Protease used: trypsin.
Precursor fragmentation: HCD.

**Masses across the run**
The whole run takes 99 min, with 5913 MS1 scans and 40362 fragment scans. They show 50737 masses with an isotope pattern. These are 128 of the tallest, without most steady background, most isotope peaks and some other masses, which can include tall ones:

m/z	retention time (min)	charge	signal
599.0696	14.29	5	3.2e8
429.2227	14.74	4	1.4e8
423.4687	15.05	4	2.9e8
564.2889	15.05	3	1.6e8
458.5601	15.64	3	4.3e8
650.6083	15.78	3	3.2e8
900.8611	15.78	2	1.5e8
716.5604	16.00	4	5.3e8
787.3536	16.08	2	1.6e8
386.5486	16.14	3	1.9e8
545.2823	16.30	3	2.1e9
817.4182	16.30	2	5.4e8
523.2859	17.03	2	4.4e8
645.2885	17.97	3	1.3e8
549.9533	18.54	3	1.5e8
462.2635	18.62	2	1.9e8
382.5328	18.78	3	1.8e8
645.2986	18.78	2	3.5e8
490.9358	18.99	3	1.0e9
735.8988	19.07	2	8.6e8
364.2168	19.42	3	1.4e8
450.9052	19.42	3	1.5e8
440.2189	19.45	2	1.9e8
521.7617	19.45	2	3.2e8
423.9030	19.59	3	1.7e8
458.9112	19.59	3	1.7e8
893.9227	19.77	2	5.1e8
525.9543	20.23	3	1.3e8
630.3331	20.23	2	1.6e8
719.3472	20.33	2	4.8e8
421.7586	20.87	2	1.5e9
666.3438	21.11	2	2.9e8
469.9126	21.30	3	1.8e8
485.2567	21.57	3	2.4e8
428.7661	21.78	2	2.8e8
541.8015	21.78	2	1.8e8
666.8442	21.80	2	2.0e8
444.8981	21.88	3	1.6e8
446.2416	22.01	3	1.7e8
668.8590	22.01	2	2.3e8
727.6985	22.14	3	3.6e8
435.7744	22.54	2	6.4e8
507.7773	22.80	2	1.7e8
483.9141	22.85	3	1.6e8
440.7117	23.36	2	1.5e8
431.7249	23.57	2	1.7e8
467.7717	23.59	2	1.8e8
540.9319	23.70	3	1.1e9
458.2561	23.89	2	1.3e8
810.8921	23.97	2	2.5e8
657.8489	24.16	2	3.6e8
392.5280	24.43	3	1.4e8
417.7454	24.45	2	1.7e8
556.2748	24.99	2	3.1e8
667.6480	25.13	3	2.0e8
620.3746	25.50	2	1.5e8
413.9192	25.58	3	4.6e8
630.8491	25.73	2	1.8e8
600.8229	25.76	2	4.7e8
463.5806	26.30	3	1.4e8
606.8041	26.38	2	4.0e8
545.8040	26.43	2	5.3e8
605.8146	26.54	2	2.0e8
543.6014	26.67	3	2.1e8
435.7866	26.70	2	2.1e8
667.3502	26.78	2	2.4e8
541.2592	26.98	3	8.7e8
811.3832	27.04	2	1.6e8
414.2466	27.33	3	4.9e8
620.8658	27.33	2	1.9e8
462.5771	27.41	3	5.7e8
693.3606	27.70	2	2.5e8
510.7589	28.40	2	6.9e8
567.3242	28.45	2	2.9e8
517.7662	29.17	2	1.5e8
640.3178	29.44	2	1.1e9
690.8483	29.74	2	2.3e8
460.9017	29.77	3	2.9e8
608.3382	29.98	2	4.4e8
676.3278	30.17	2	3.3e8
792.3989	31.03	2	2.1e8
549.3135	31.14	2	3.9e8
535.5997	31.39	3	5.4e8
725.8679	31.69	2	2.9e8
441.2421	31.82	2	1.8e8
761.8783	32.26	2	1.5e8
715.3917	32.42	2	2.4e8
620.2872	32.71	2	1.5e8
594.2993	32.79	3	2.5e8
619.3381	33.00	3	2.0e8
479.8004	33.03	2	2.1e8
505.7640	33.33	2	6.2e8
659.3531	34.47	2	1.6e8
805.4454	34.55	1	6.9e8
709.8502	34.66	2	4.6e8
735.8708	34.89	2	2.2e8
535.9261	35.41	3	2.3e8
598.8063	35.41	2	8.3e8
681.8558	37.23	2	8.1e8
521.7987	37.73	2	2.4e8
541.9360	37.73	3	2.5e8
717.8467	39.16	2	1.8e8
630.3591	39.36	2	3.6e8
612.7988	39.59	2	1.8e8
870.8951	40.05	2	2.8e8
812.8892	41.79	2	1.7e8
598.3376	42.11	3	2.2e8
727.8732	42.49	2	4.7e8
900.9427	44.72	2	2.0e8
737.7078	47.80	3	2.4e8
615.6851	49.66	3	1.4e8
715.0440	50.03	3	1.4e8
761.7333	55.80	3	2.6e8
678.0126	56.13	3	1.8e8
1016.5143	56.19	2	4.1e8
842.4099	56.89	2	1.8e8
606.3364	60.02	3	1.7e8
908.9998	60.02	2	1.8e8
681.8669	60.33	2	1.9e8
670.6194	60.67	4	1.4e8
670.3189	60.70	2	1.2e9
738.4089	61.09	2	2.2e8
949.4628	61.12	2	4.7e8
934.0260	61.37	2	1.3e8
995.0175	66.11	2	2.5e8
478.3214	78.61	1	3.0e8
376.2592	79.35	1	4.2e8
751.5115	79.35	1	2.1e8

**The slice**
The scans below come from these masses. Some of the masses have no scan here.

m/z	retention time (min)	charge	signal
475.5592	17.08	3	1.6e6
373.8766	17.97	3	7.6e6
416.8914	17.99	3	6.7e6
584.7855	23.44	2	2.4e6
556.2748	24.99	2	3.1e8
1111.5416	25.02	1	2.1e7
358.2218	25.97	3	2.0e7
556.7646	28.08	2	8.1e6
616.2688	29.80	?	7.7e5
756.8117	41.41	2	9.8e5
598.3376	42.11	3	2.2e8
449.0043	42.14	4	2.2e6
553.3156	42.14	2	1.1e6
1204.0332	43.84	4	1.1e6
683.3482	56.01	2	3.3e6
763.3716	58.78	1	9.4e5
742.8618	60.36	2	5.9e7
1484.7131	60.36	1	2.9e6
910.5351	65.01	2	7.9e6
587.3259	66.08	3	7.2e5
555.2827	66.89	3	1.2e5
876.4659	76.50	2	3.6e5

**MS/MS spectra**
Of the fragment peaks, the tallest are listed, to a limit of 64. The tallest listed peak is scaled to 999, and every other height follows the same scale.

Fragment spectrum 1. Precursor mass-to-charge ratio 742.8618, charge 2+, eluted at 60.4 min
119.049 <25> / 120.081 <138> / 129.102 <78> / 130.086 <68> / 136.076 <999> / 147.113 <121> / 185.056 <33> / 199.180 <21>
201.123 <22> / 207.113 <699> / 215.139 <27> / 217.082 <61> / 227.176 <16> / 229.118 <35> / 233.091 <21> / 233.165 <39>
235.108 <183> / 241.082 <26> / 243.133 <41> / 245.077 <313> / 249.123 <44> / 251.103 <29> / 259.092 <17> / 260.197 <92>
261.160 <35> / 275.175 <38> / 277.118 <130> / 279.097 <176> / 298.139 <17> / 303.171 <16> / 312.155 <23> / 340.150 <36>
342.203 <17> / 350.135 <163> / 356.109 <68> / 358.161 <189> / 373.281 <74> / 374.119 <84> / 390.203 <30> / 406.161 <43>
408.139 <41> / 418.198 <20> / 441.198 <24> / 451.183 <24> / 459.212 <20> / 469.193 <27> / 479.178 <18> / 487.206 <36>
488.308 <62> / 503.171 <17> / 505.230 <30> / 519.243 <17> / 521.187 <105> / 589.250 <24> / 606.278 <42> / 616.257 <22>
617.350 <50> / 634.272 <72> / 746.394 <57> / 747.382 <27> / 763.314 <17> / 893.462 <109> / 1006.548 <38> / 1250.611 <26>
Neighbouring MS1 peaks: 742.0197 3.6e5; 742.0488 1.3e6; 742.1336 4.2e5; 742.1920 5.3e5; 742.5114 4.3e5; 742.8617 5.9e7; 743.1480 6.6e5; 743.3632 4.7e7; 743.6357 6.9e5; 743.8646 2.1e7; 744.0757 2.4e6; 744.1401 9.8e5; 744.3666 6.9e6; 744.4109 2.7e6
Hits:
1. AYDELFEEDLLK (prob. 99%)
Annotation: 147.113 y1, 260.197 y2, 373.281 y3, 488.308 y4, 617.350 y5, 746.394 y6, 893.462 y7, 1006.548 y8, 1250.611 y10, 235.108 b2, 350.135 b3, 479.178 b4, 129.102 y1-H2O, 130.086 y1-NH3, 207.113 a2, 451.183 a4, 199.180 int LL-CO, 201.123 int DL-CO, 215.139 int EL-CO, 217.082 int DE-CO, 227.176 int LL, 229.118 int DL, 233.165 int LF-CO, 241.082 int EE-H2O, 243.133 int EL, 245.077 int DE, 249.123 int FE-CO, 251.103 int YD-CO, 259.092 int EE, 261.160 int LF, 277.118 int FE, 279.097 int YD, 340.150 int DEL-H2O, 342.203 int DLL, 356.109 int EED-H2O, 358.161 int DEL, 374.119 int EED, 390.203 int ELF, 406.161 int FEE, 408.139 int YDE, 487.206 int EEDL, 505.230 int DELF, 519.243 int ELFE, 521.187 int FEED, 120.081 imm F, 136.076 imm Y

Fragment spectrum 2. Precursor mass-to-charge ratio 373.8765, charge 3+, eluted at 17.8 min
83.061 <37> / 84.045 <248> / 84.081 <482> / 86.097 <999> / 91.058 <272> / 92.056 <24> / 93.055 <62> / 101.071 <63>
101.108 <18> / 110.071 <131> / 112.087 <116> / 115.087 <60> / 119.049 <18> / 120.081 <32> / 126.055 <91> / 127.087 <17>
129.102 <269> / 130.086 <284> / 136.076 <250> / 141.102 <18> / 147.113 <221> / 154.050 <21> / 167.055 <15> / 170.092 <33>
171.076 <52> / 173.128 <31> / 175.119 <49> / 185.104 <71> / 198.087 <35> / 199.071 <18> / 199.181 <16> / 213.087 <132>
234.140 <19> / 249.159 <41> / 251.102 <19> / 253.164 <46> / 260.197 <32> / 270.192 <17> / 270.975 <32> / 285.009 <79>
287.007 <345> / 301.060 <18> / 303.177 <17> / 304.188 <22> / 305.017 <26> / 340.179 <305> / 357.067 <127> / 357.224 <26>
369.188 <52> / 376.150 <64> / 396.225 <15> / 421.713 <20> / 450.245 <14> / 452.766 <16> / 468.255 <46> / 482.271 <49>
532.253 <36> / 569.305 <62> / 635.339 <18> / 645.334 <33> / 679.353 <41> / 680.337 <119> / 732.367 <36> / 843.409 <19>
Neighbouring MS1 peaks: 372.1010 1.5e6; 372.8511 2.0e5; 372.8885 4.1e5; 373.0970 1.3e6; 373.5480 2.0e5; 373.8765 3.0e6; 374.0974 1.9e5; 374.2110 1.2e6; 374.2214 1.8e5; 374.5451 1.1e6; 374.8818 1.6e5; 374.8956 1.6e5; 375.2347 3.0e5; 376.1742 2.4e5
Hits:
1. QSLRPDYIK (prob. 99%)
Annotation: 147.113 y1, 260.197 y2, 635.339 y5, 396.225 y6^2+, 452.766 y7^2+, 129.102 y1-H2O, 130.086 y1-NH3, 198.087 b2-H2O, 199.071 b2-NH3, 468.255 b4-NH3, 234.140 b4-H2O^2+, 679.353 b6-H2O, 680.337 b6-NH3, 340.179 b6-H2O^2+, 421.713 b7-H2O^2+, 101.071 a1, 213.087 int PD, 270.192 int LR, 357.224 int SLR, 369.188 int RPD, 376.150 int PDY, 482.271 int LRPD, 532.253 int RPDY, 84.045 imm Q-NH3, 84.081 imm K-NH3, 86.097 imm L/I, 101.108 imm K, 112.087 imm R-NH3, 136.076 imm Y

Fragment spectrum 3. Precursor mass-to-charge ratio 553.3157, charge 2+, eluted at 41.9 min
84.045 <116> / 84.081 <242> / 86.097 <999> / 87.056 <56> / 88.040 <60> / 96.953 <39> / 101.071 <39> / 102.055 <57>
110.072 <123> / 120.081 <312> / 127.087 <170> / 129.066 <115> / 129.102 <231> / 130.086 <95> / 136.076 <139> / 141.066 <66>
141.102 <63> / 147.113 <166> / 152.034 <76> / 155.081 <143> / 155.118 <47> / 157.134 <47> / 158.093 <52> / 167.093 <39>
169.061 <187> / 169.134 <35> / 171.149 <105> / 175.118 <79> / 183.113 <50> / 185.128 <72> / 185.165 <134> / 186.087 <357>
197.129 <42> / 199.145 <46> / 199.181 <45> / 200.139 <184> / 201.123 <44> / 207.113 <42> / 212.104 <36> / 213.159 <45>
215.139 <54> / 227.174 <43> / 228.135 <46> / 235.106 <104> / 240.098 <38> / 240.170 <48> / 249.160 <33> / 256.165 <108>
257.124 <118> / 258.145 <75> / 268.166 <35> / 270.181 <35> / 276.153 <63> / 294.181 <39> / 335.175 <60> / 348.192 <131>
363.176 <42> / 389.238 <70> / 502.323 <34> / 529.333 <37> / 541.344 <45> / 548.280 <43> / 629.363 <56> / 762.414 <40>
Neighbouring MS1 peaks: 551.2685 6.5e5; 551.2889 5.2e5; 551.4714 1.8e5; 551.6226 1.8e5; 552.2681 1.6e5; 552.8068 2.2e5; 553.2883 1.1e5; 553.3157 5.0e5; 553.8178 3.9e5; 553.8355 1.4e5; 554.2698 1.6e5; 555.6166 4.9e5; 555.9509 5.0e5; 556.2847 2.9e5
Hits:
1. GQALAYLLEK (prob. 99%)
Annotation: 147.113 y1, 276.153 y2, 389.238 y3, 502.323 y4, 186.087 b2, 257.124 b3, 129.102 y1-H2O, 130.086 y1-NH3, 258.145 y2-H2O, 169.061 b2-NH3, 240.098 b3-NH3, 158.093 a2, 256.165 int ALA, 348.192 int LAY, 84.045 imm E-H2O, 84.081 imm K-NH3, 86.097 imm L/I, 101.071 imm Q, 102.055 imm E, 136.076 imm Y

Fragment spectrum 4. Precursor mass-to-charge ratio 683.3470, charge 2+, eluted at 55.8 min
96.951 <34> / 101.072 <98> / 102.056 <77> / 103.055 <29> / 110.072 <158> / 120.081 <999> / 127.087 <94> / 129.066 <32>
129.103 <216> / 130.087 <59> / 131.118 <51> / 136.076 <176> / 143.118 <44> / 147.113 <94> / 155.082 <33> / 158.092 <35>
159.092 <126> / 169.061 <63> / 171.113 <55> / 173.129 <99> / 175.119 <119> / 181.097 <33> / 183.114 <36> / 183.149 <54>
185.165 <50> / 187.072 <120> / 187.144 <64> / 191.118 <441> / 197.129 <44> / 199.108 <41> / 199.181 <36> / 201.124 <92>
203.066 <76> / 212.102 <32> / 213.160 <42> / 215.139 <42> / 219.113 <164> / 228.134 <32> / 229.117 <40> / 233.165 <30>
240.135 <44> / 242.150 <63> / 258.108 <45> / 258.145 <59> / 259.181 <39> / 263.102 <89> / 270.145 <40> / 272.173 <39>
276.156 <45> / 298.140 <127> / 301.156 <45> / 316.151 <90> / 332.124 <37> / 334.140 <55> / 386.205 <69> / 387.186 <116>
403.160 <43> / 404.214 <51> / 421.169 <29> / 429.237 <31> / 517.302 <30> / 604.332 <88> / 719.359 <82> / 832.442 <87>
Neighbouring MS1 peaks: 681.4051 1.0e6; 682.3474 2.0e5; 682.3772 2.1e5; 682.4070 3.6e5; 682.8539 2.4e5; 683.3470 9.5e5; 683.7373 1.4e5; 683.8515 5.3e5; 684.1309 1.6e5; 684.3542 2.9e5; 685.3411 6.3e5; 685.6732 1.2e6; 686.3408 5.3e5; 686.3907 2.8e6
Hits:
1. AFDSLLDSLQEK (prob. 99%)
Annotation: 147.113 y1, 276.156 y2, 404.214 y3, 517.302 y4, 604.332 y5, 719.359 y6, 832.442 y7, 219.113 b2, 334.140 b3, 421.169 b4, 129.103 y1-H2O, 130.087 y1-NH3, 258.145 y2-H2O, 386.205 y3-H2O, 387.186 y3-NH3, 403.160 b4-H2O, 191.118 a2, 173.129 int SL-CO, 183.114 int SL-H2O, 201.124 int SL, 203.066 int DS, 229.117 int LD, 242.150 int LQ, 258.108 int QE, 263.102 int FD, 298.140 int DSL-H2O, 316.151 int DSL, 429.237 int DSLL, 101.072 imm Q, 102.056 imm E, 120.081 imm F

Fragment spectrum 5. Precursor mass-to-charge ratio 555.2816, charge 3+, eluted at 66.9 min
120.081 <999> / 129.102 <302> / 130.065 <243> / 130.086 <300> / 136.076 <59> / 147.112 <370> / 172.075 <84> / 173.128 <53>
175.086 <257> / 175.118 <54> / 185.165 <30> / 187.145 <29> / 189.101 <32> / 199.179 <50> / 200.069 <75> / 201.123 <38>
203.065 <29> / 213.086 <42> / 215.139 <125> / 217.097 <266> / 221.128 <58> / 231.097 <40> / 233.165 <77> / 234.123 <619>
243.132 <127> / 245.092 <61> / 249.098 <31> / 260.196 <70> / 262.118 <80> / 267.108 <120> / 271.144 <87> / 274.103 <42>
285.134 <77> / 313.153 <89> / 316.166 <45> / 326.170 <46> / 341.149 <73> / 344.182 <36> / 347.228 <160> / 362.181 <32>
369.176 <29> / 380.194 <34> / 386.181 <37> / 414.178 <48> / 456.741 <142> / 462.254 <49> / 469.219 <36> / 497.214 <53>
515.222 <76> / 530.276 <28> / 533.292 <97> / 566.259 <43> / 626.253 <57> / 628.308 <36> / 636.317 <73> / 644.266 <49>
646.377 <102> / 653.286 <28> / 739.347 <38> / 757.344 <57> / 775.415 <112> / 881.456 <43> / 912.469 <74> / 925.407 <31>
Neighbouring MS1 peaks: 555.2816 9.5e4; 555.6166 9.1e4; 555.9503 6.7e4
Hits:
1. NFIETFHEIADSLK (prob. 99%)
Annotation: 147.112 y1, 260.196 y2, 347.228 y3, 462.254 y4, 533.292 y5, 646.377 y6, 775.415 y7, 912.469 y8, 456.741 y8^2+, 530.276 y9^2+, 262.118 b2, 129.102 y1-H2O, 130.086 y1-NH3, 636.317 y11-H2O^2+, 245.092 b2-NH3, 234.123 a2, 173.128 int SL-CO, 201.123 int SL, 203.065 int DS, 213.086 int ET-H2O, 215.139 int IE-CO, 231.097 int ET, 243.132 int IE, 249.098 int HE-H2O, 267.108 int HE, 274.103 int ADS, 285.134 int FH, 326.170 int IET-H2O, 344.182 int IET, 362.181 int HEI-H2O, 380.194 int HEI, 386.181 int TFH, 414.178 int FHE, 515.222 int ETFH, 120.081 imm F

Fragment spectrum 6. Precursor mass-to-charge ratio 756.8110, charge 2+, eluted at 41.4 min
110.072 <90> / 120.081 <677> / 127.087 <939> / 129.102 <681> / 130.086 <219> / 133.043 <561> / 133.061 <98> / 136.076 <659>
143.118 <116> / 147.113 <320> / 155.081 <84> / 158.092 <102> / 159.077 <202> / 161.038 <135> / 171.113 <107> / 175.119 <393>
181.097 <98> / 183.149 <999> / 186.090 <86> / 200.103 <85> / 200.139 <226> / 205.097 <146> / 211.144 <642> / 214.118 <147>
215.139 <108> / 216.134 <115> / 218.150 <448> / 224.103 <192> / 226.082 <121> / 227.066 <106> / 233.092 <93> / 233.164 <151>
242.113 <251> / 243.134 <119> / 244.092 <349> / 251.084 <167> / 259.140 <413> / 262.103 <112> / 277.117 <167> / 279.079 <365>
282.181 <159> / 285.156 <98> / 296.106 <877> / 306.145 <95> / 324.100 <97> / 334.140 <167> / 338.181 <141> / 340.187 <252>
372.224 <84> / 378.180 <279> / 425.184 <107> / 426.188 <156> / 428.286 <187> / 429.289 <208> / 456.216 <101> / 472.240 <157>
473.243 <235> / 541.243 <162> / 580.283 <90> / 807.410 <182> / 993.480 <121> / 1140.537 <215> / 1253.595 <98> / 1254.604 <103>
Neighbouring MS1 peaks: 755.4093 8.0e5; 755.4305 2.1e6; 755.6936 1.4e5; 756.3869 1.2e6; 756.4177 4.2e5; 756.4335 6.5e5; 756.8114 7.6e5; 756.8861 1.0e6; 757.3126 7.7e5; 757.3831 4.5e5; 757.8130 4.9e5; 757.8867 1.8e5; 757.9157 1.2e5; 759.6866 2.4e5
Hits:
1. C[+57.0215]YDGSLFEYC[+57.0215]AK (prob. 90%)
Annotation: 147.113 y1, 218.150 y2, 378.180 y3, 541.243 y4, 324.100 b2, 129.102 y1-H2O, 130.086 y1-NH3, 200.139 y2-H2O, 133.043 a1, 296.106 a2, 120.081 imm F, 136.076 imm Y

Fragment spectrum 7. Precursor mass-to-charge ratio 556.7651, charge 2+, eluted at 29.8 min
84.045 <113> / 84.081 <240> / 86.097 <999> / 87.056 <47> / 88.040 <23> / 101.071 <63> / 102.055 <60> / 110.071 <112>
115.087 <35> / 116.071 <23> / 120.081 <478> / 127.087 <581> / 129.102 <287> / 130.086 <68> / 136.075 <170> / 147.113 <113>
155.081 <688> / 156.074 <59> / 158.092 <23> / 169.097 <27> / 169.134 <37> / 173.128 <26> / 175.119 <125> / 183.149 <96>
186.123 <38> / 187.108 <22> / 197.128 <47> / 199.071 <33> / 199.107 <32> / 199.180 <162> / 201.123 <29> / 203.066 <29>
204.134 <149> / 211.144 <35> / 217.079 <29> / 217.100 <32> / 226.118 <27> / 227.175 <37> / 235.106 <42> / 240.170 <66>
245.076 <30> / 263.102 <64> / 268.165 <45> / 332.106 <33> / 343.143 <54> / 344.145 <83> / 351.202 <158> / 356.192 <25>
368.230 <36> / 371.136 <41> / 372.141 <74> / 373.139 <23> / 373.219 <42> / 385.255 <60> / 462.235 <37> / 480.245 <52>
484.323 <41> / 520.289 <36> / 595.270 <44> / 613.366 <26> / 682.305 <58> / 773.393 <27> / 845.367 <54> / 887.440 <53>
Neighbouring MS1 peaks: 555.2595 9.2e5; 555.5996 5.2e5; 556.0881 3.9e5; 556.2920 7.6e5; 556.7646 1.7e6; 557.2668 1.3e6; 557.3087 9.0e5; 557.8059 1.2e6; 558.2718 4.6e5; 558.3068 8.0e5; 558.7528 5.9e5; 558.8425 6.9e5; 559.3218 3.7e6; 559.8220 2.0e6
Hits:
1. GPIYSN[+0.9840]EFGK (prob. 99%)
Annotation: 147.113 y1, 204.134 y2, 351.202 y3, 480.245 y4, 595.270 y5, 682.305 y6, 845.367 y7, 155.081 b2, 268.165 b3, 129.102 y1-H2O, 130.086 y1-NH3, 186.123 y2-H2O, 187.108 y2-NH3, 462.235 y4-H2O, 127.087 a2, 240.170 a3, 183.149 int PI-CO, 203.066 int SN[+0.9840], 211.144 int PI, 245.076 int N[+0.9840]E, 332.106 int SN[+0.9840]E, 84.045 imm E-H2O, 84.081 imm K-NH3, 86.097 imm L/I, 102.055 imm E, 120.081 imm F, 136.075 imm Y

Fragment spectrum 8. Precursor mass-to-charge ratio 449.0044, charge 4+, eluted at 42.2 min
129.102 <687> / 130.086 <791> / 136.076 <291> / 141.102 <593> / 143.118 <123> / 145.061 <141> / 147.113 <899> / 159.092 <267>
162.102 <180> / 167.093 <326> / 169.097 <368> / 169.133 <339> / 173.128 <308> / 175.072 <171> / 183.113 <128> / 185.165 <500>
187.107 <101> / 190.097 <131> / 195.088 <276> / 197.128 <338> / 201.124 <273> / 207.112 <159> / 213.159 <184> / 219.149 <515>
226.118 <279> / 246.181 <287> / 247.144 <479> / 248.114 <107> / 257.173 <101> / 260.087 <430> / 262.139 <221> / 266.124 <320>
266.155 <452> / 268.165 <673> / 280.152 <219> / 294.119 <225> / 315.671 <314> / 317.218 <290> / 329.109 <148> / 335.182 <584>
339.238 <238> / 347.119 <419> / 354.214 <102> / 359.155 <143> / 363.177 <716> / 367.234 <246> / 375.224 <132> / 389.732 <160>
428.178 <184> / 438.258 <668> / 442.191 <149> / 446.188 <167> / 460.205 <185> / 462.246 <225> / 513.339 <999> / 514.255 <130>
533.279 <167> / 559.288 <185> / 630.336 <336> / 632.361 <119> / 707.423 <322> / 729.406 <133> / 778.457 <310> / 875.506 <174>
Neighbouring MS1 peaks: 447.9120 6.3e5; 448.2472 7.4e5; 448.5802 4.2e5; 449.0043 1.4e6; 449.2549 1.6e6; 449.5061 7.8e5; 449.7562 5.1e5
Hits:
1. LSSGDVFVIPAGHPVAVK (prob. 99%)
Annotation: 147.113 y1, 246.181 y2, 317.218 y3, 513.339 y5, 257.173 y5^2+, 707.423 y7, 354.214 y7^2+, 778.457 y8, 389.732 y8^2+, 875.506 y9, 438.258 y9^2+, 201.124 b2, 460.205 b5, 129.102 y1-H2O, 130.086 y1-NH3, 183.113 b2-H2O, 442.191 b5-H2O, 173.128 a2, 226.118 int PAG, 260.087 int SGD, 266.124 int AGH, 268.165 int PVA, 347.119 int SSGD, 359.155 int SGDV, 363.177 int PAGH, 367.234 int PVAV

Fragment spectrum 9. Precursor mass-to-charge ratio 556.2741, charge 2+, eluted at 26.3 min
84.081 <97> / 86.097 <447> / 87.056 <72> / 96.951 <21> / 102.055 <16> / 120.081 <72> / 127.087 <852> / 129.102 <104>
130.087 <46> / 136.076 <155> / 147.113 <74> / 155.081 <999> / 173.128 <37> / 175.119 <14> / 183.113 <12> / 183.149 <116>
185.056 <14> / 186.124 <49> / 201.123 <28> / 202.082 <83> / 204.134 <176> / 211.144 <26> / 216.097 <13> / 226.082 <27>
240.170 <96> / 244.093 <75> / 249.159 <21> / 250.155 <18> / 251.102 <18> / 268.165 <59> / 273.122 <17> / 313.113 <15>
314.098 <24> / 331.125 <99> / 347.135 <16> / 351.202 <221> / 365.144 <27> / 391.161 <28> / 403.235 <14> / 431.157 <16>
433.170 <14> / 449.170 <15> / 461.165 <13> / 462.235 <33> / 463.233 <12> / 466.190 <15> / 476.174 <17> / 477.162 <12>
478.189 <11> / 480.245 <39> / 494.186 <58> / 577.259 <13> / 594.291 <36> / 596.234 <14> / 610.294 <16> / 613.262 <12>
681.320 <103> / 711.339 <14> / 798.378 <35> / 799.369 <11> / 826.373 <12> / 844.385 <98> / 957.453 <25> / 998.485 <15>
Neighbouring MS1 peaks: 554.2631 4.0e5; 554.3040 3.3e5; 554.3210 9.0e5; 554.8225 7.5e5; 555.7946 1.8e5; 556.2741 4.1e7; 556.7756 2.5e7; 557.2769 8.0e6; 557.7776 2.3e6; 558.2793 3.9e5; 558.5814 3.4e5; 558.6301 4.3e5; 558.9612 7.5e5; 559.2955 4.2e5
Compared with scan 7, the neutral mass is about 0.98 Da lighter. Recurring here: scan 7's b2, b3, y1, y2, y3 and y4. Moved by the same mass: scan 7's y5 to 594.291, y6 to 681.320, y7 to 844.385.
Hits:
1. GPIYSNEFGK (prob. 99%)
Annotation: 147.113 y1, 204.134 y2, 351.202 y3, 480.245 y4, 594.291 y5, 681.320 y6, 844.385 y7, 155.081 b2, 268.165 b3, 129.102 y1-H2O, 130.087 y1-NH3, 186.124 y2-H2O, 462.235 y4-H2O, 577.259 y5-NH3, 826.373 y7-H2O, 250.155 b3-H2O, 127.087 a2, 240.170 a3, 183.149 int PI-CO, 202.082 int SN, 211.144 int PI, 216.097 int NE-CO, 226.082 int NE-H2O, 244.093 int NE, 251.102 int YS, 313.113 int SNE-H2O, 331.125 int SNE, 347.135 int YSN-H2O, 365.144 int YSN, 391.161 int NEF, 478.189 int SNEF, 494.186 int YSNE, 84.081 imm K-NH3, 86.097 imm L/I, 87.056 imm N, 102.055 imm E, 120.081 imm F, 136.076 imm Y

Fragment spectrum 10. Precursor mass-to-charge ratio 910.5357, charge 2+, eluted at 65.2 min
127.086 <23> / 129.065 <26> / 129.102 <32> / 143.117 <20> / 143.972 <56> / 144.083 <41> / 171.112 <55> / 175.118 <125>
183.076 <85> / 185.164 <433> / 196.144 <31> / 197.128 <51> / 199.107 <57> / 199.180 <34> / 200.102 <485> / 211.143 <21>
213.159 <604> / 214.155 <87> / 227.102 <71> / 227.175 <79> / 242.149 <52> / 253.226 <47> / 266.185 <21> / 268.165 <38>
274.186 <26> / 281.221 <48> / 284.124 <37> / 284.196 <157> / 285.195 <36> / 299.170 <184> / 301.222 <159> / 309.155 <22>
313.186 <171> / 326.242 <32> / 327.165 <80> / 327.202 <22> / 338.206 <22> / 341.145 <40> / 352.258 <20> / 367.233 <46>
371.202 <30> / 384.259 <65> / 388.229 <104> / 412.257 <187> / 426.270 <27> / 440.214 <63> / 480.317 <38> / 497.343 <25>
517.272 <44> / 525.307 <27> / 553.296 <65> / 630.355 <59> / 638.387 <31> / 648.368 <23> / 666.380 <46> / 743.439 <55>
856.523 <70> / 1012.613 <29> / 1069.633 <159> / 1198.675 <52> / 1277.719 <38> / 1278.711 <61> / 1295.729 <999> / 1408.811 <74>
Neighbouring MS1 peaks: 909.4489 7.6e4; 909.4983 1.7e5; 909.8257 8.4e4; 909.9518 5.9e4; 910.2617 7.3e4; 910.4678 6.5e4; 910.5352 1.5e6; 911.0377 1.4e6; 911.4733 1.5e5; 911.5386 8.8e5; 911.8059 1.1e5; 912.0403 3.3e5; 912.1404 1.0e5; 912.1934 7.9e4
Hits:
1. LVAQIPEGGVLLLENVR (prob. 50%)
2. LVAQLPEGGVLLLENVR (prob. 50%)
Annotation, taking the likeliest candidate: 175.118 y1, 274.186 y2, 388.229 y3, 517.272 y4, 630.355 y5, 743.439 y6, 856.523 y7, 1012.613 y9, 1069.633 y10, 1198.675 y11, 1295.729 y12, 648.368 y12^2+, 1408.811 y13, 213.159 b2, 284.196 b3, 412.257 b4, 371.202 y3-NH3, 1277.719 y12-H2O, 1278.711 y12-NH3, 266.185 b3-H2O, 185.164 a2, 384.259 a4, 143.117 int VA-CO, 171.112 int VA, 199.107 int PE-CO, 199.180 int LL-CO, 200.102 int AQ, 211.143 int IP, 214.155 int QI-CO, 227.102 int PE, 227.175 int LL, 242.149 int QI, 284.124 int PEG, 299.170 int VAQ, 313.186 int AQI, 326.242 int VLL, 327.202 int GGVL, 341.145 int PEGG, 440.214 int PEGGV, 553.296 int PEGGVL

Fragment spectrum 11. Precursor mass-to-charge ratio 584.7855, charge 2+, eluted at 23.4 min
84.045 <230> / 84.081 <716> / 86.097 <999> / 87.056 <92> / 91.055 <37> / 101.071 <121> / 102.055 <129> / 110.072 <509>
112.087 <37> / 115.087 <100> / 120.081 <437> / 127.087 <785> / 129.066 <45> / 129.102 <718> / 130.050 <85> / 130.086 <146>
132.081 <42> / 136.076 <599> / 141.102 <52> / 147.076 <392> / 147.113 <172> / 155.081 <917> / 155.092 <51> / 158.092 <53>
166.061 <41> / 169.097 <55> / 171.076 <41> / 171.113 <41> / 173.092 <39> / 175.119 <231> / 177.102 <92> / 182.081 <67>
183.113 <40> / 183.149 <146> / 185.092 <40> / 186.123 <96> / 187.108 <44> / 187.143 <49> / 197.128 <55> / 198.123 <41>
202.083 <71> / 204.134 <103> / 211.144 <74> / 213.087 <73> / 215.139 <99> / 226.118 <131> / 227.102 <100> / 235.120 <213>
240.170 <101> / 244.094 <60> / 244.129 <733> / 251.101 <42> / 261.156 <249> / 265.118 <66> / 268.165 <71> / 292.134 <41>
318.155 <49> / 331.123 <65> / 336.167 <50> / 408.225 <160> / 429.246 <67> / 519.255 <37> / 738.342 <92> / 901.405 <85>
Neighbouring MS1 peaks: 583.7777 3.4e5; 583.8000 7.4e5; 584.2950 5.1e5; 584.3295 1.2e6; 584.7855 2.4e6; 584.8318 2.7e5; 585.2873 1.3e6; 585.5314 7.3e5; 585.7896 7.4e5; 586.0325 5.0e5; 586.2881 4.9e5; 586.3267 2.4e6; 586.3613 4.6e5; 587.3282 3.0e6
Hits:
1. GPIYSNEFGK[+57.0215] (prob. 15%)
2. GPIYSNE[+57.0215]FGK (prob. 15%)
Annotation, taking the likeliest candidate: 204.134 y1, 261.156 y2, 408.225 y3, 738.342 y6, 901.405 y7, 155.081 b2, 268.165 b3, 186.123 y1-H2O, 187.108 y1-NH3, 244.129 y2-NH3, 519.255 y4-H2O, 127.087 a2, 240.170 a3, 183.149 int PI-CO, 202.083 int SN, 211.144 int PI, 244.094 int NE, 251.101 int YS, 331.123 int SNE, 84.045 imm E-H2O, 86.097 imm L/I, 87.056 imm N, 102.055 imm E, 120.081 imm F, 136.076 imm Y

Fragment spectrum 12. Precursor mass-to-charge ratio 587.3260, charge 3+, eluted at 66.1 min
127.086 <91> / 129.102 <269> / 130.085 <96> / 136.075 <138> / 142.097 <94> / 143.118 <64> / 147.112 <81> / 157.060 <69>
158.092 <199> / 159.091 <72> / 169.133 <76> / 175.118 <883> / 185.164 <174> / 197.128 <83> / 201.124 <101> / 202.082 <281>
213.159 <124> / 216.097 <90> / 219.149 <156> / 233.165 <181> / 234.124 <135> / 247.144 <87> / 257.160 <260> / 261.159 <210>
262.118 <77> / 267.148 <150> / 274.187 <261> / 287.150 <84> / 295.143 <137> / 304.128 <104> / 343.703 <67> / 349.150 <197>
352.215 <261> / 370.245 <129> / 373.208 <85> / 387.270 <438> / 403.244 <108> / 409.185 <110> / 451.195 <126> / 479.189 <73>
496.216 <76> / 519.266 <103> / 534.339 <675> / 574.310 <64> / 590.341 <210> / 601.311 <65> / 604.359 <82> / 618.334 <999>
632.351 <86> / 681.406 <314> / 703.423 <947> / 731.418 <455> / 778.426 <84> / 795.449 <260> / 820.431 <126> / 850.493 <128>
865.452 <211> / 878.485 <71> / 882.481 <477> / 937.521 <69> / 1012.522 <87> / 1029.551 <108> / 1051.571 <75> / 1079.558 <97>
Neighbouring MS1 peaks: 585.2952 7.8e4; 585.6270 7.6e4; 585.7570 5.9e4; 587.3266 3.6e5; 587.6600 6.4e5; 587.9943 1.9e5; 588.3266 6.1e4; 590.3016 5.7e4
Hits:
1. VFRTNIFSNFFLVR (prob. 99%)
Annotation: 175.118 y1, 274.187 y2, 387.270 y3, 534.339 y4, 681.406 y5, 795.449 y6, 882.481 y7, 1029.551 y8, 247.144 b2, 403.244 b3, 618.334 b5, 731.418 b6, 878.485 b7, 1079.558 b9, 158.092 y1-NH3, 257.160 y2-NH3, 370.245 y3-NH3, 778.426 y6-NH3, 865.452 y7-NH3, 1012.522 y8-NH3, 601.311 b5-NH3, 219.149 a2, 590.341 a5, 703.423 a6, 850.493 a7, 1051.571 a9, 185.164 int LV-CO, 202.082 int SN, 213.159 int LV, 216.097 int TN, 233.165 int IF-CO, 234.124 int NF-CO, 261.159 int IF, 262.118 int NF, 267.148 int FF-CO, 295.143 int FF, 349.150 int FSN, 409.185 int NFF, 496.216 int FSNF, 519.266 int FRTN

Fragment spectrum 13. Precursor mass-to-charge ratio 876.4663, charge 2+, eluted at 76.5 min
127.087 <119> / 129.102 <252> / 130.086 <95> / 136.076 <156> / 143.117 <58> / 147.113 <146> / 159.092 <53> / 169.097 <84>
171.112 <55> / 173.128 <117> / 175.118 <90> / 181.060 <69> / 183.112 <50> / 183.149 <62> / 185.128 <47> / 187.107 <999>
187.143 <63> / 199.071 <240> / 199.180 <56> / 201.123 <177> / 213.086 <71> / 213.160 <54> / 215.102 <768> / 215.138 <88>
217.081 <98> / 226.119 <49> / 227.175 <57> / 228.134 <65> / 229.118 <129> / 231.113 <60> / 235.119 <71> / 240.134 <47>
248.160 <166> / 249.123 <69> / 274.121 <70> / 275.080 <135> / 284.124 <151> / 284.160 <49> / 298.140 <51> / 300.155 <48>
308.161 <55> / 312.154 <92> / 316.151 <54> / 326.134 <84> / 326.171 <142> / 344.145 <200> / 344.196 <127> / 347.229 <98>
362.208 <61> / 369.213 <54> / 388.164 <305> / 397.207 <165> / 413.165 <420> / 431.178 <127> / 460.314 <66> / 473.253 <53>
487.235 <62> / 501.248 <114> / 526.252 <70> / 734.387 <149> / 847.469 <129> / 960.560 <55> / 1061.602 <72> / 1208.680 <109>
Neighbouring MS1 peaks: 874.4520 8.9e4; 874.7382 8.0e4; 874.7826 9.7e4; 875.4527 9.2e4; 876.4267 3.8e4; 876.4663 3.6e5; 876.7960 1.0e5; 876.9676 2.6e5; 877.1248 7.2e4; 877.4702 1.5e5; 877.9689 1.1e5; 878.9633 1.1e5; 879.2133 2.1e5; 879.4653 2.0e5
Hits:
1. DVESIFTIIC[+57.0215]NLVTK (prob. 99%)
Annotation: 147.113 y1, 248.160 y2, 347.229 y3, 460.314 y4, 734.387 y6, 847.469 y7, 960.560 y8, 1061.602 y9, 1208.680 y10, 215.102 b2, 344.145 b3, 431.178 b4, 129.102 y1-H2O, 130.086 y1-NH3, 326.134 b3-H2O, 413.165 b4-H2O, 526.252 b5-H2O, 187.107 a2, 316.151 a3, 173.128 int SI-CO, 183.112 int SI-H2O, 187.143 int TI-CO, 199.071 int ES-H2O, 199.180 int II-CO, 201.123 int SI, 213.160 int LV, 215.138 int TI, 217.081 int ES, 227.175 int II, 228.134 int NL, 229.118 int VE, 231.113 int FT-H2O, 249.123 int FT, 274.121 int IC[+57.0215], 275.080 int C[+57.0215]N, 344.196 int IFT-H2O, 362.208 int IFT, 388.164 int IC[+57.0215]N, 487.235 int C[+57.0215]NLV, 501.248 int IIC[+57.0215]N

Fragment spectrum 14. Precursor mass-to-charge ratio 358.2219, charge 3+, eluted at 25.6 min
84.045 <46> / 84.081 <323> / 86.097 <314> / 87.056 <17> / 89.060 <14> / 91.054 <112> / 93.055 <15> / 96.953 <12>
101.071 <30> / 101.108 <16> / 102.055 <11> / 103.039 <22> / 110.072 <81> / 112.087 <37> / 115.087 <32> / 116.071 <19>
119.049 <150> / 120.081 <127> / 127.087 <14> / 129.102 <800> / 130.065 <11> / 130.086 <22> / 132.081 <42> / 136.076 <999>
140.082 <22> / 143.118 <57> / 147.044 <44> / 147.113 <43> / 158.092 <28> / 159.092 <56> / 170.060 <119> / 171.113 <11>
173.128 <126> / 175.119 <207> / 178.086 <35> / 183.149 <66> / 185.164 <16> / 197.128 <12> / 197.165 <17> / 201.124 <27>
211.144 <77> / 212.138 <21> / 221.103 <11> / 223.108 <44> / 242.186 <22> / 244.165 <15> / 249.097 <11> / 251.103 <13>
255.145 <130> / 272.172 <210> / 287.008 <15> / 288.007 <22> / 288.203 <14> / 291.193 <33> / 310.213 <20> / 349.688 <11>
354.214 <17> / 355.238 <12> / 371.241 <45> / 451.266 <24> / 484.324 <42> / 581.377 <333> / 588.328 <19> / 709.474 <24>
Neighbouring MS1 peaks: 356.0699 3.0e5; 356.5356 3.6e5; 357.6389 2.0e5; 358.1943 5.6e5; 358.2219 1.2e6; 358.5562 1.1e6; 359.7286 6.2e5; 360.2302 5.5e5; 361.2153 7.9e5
Hits:
1. YSLKPLVPR (prob. 99%)
Annotation: 175.119 y1, 272.172 y2, 371.241 y3, 484.324 y4, 581.377 y5, 291.193 y5^2+, 709.474 y6, 355.238 y6^2+, 251.103 b2, 158.092 y1-NH3, 255.145 y2-NH3, 354.214 y3-NH3, 223.108 a2, 173.128 int SL-CO, 183.149 int PL-CO, 197.128 int VP, 201.124 int SL, 211.144 int PL, 242.186 int LK, 310.213 int PLV, 84.081 imm K-NH3, 86.097 imm L/I, 101.108 imm K, 112.087 imm R-NH3, 136.076 imm Y

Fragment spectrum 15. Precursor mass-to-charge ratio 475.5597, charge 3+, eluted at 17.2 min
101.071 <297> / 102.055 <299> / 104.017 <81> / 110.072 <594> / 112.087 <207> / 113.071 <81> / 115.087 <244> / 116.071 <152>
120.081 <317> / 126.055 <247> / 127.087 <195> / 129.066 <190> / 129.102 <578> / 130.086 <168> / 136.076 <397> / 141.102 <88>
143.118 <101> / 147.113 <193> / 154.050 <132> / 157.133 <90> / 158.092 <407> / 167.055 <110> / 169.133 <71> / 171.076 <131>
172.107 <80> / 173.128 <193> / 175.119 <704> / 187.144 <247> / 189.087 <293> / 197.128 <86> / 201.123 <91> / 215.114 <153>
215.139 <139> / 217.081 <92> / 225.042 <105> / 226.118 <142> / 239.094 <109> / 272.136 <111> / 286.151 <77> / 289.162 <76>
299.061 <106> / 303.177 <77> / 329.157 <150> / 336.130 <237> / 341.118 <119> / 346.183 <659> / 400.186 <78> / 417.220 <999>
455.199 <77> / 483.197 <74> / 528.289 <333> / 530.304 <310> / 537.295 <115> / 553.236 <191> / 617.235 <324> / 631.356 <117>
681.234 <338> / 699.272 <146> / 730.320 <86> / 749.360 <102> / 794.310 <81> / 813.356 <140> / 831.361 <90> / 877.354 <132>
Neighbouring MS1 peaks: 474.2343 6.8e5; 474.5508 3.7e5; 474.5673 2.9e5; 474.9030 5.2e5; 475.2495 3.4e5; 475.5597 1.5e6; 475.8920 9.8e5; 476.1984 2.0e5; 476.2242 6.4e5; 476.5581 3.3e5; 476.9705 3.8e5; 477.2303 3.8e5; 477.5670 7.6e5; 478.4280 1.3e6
Hits:
1. M[+15.9949]RM[+15.9949]DDLTIAGGGR (prob. 95%)
Annotation: 175.119 y1, 289.162 y3, 346.183 y4, 417.220 y5, 530.304 y6, 631.356 y7, 681.234 b5, 341.118 b5^2+, 794.310 b6, 158.092 y1-NH3, 215.114 y2-NH3, 272.136 y3-NH3, 329.157 y4-NH3, 617.235 b5-CH4SO, 730.320 b6-CH4SO, 831.361 b7-CH4SO, 877.354 b7-H2O, 112.087 imm R-NH3

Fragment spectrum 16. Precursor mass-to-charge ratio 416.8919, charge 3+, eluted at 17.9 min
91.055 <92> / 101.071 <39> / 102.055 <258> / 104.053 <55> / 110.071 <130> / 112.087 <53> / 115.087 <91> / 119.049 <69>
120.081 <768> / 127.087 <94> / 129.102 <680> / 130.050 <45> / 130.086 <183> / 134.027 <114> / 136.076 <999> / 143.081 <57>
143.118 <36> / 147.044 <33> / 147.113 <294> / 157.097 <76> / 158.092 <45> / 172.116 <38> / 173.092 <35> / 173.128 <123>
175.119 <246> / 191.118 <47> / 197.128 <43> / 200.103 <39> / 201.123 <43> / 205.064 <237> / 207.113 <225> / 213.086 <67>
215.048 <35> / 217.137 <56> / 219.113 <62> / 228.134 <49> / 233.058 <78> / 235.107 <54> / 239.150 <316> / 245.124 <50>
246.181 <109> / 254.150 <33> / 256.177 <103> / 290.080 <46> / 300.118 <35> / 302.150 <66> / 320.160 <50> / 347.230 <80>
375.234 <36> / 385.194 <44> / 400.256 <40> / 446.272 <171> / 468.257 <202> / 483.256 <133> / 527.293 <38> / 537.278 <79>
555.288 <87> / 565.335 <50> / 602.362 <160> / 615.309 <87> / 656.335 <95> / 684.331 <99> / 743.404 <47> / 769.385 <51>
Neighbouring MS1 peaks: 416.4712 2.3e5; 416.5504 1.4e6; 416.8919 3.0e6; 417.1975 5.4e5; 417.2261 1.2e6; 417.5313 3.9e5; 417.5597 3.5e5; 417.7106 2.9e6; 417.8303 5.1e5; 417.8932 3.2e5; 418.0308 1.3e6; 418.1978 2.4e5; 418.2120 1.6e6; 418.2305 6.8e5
Hits:
1. VRPDSEFATVK (prob. 99%)
Annotation: 147.113 y1, 246.181 y2, 347.230 y3, 565.335 y5, 256.177 b2, 468.257 b4, 555.288 b5, 684.331 b6, 129.102 y1-H2O, 130.086 y1-NH3, 400.256 y4-H2O, 201.123 y4-NH3^2+, 239.150 b2-NH3, 120.081 b2-NH3^2+, 537.278 b5-H2O, 527.293 a5, 656.335 a6, 300.118 int PDS, 302.150 int FAT-H2O, 320.160 int FAT, 102.055 imm E, 112.087 imm R-NH3

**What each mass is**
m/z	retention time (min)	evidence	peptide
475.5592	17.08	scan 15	M[+15.9949]RM[+15.9949]DDLTIAGGGR
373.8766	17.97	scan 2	QSLRPDYIK
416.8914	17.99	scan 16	VRPDSEFATVK
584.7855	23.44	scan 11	GPIYSNEFGK[+57.0215] (only a guess)
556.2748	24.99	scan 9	GPIYSNEFGK
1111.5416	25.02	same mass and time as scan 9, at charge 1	GPIYSNEFGK
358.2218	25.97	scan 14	YSLKPLVPR
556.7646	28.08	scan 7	GPIYSN[+0.9840]EFGK
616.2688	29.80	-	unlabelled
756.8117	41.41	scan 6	C[+57.0215]YDGSLFEYC[+57.0215]AK
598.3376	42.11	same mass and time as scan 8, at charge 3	LSSGDVFVIPAGHPVAVK
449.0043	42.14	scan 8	LSSGDVFVIPAGHPVAVK
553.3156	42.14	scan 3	GQALAYLLEK
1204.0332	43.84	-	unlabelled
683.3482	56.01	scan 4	AFDSLLDSLQEK
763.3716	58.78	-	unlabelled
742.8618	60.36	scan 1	AYDELFEEDLLK
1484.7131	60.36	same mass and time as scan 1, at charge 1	AYDELFEEDLLK
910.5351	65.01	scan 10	LVAQIPEGGVLLLENVR (I or L uncertain)
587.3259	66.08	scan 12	VFRTNIFSNFFLVR
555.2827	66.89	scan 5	NFIETFHEIADSLK
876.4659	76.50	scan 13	DVESIFTIIC[+57.0215]NLVTK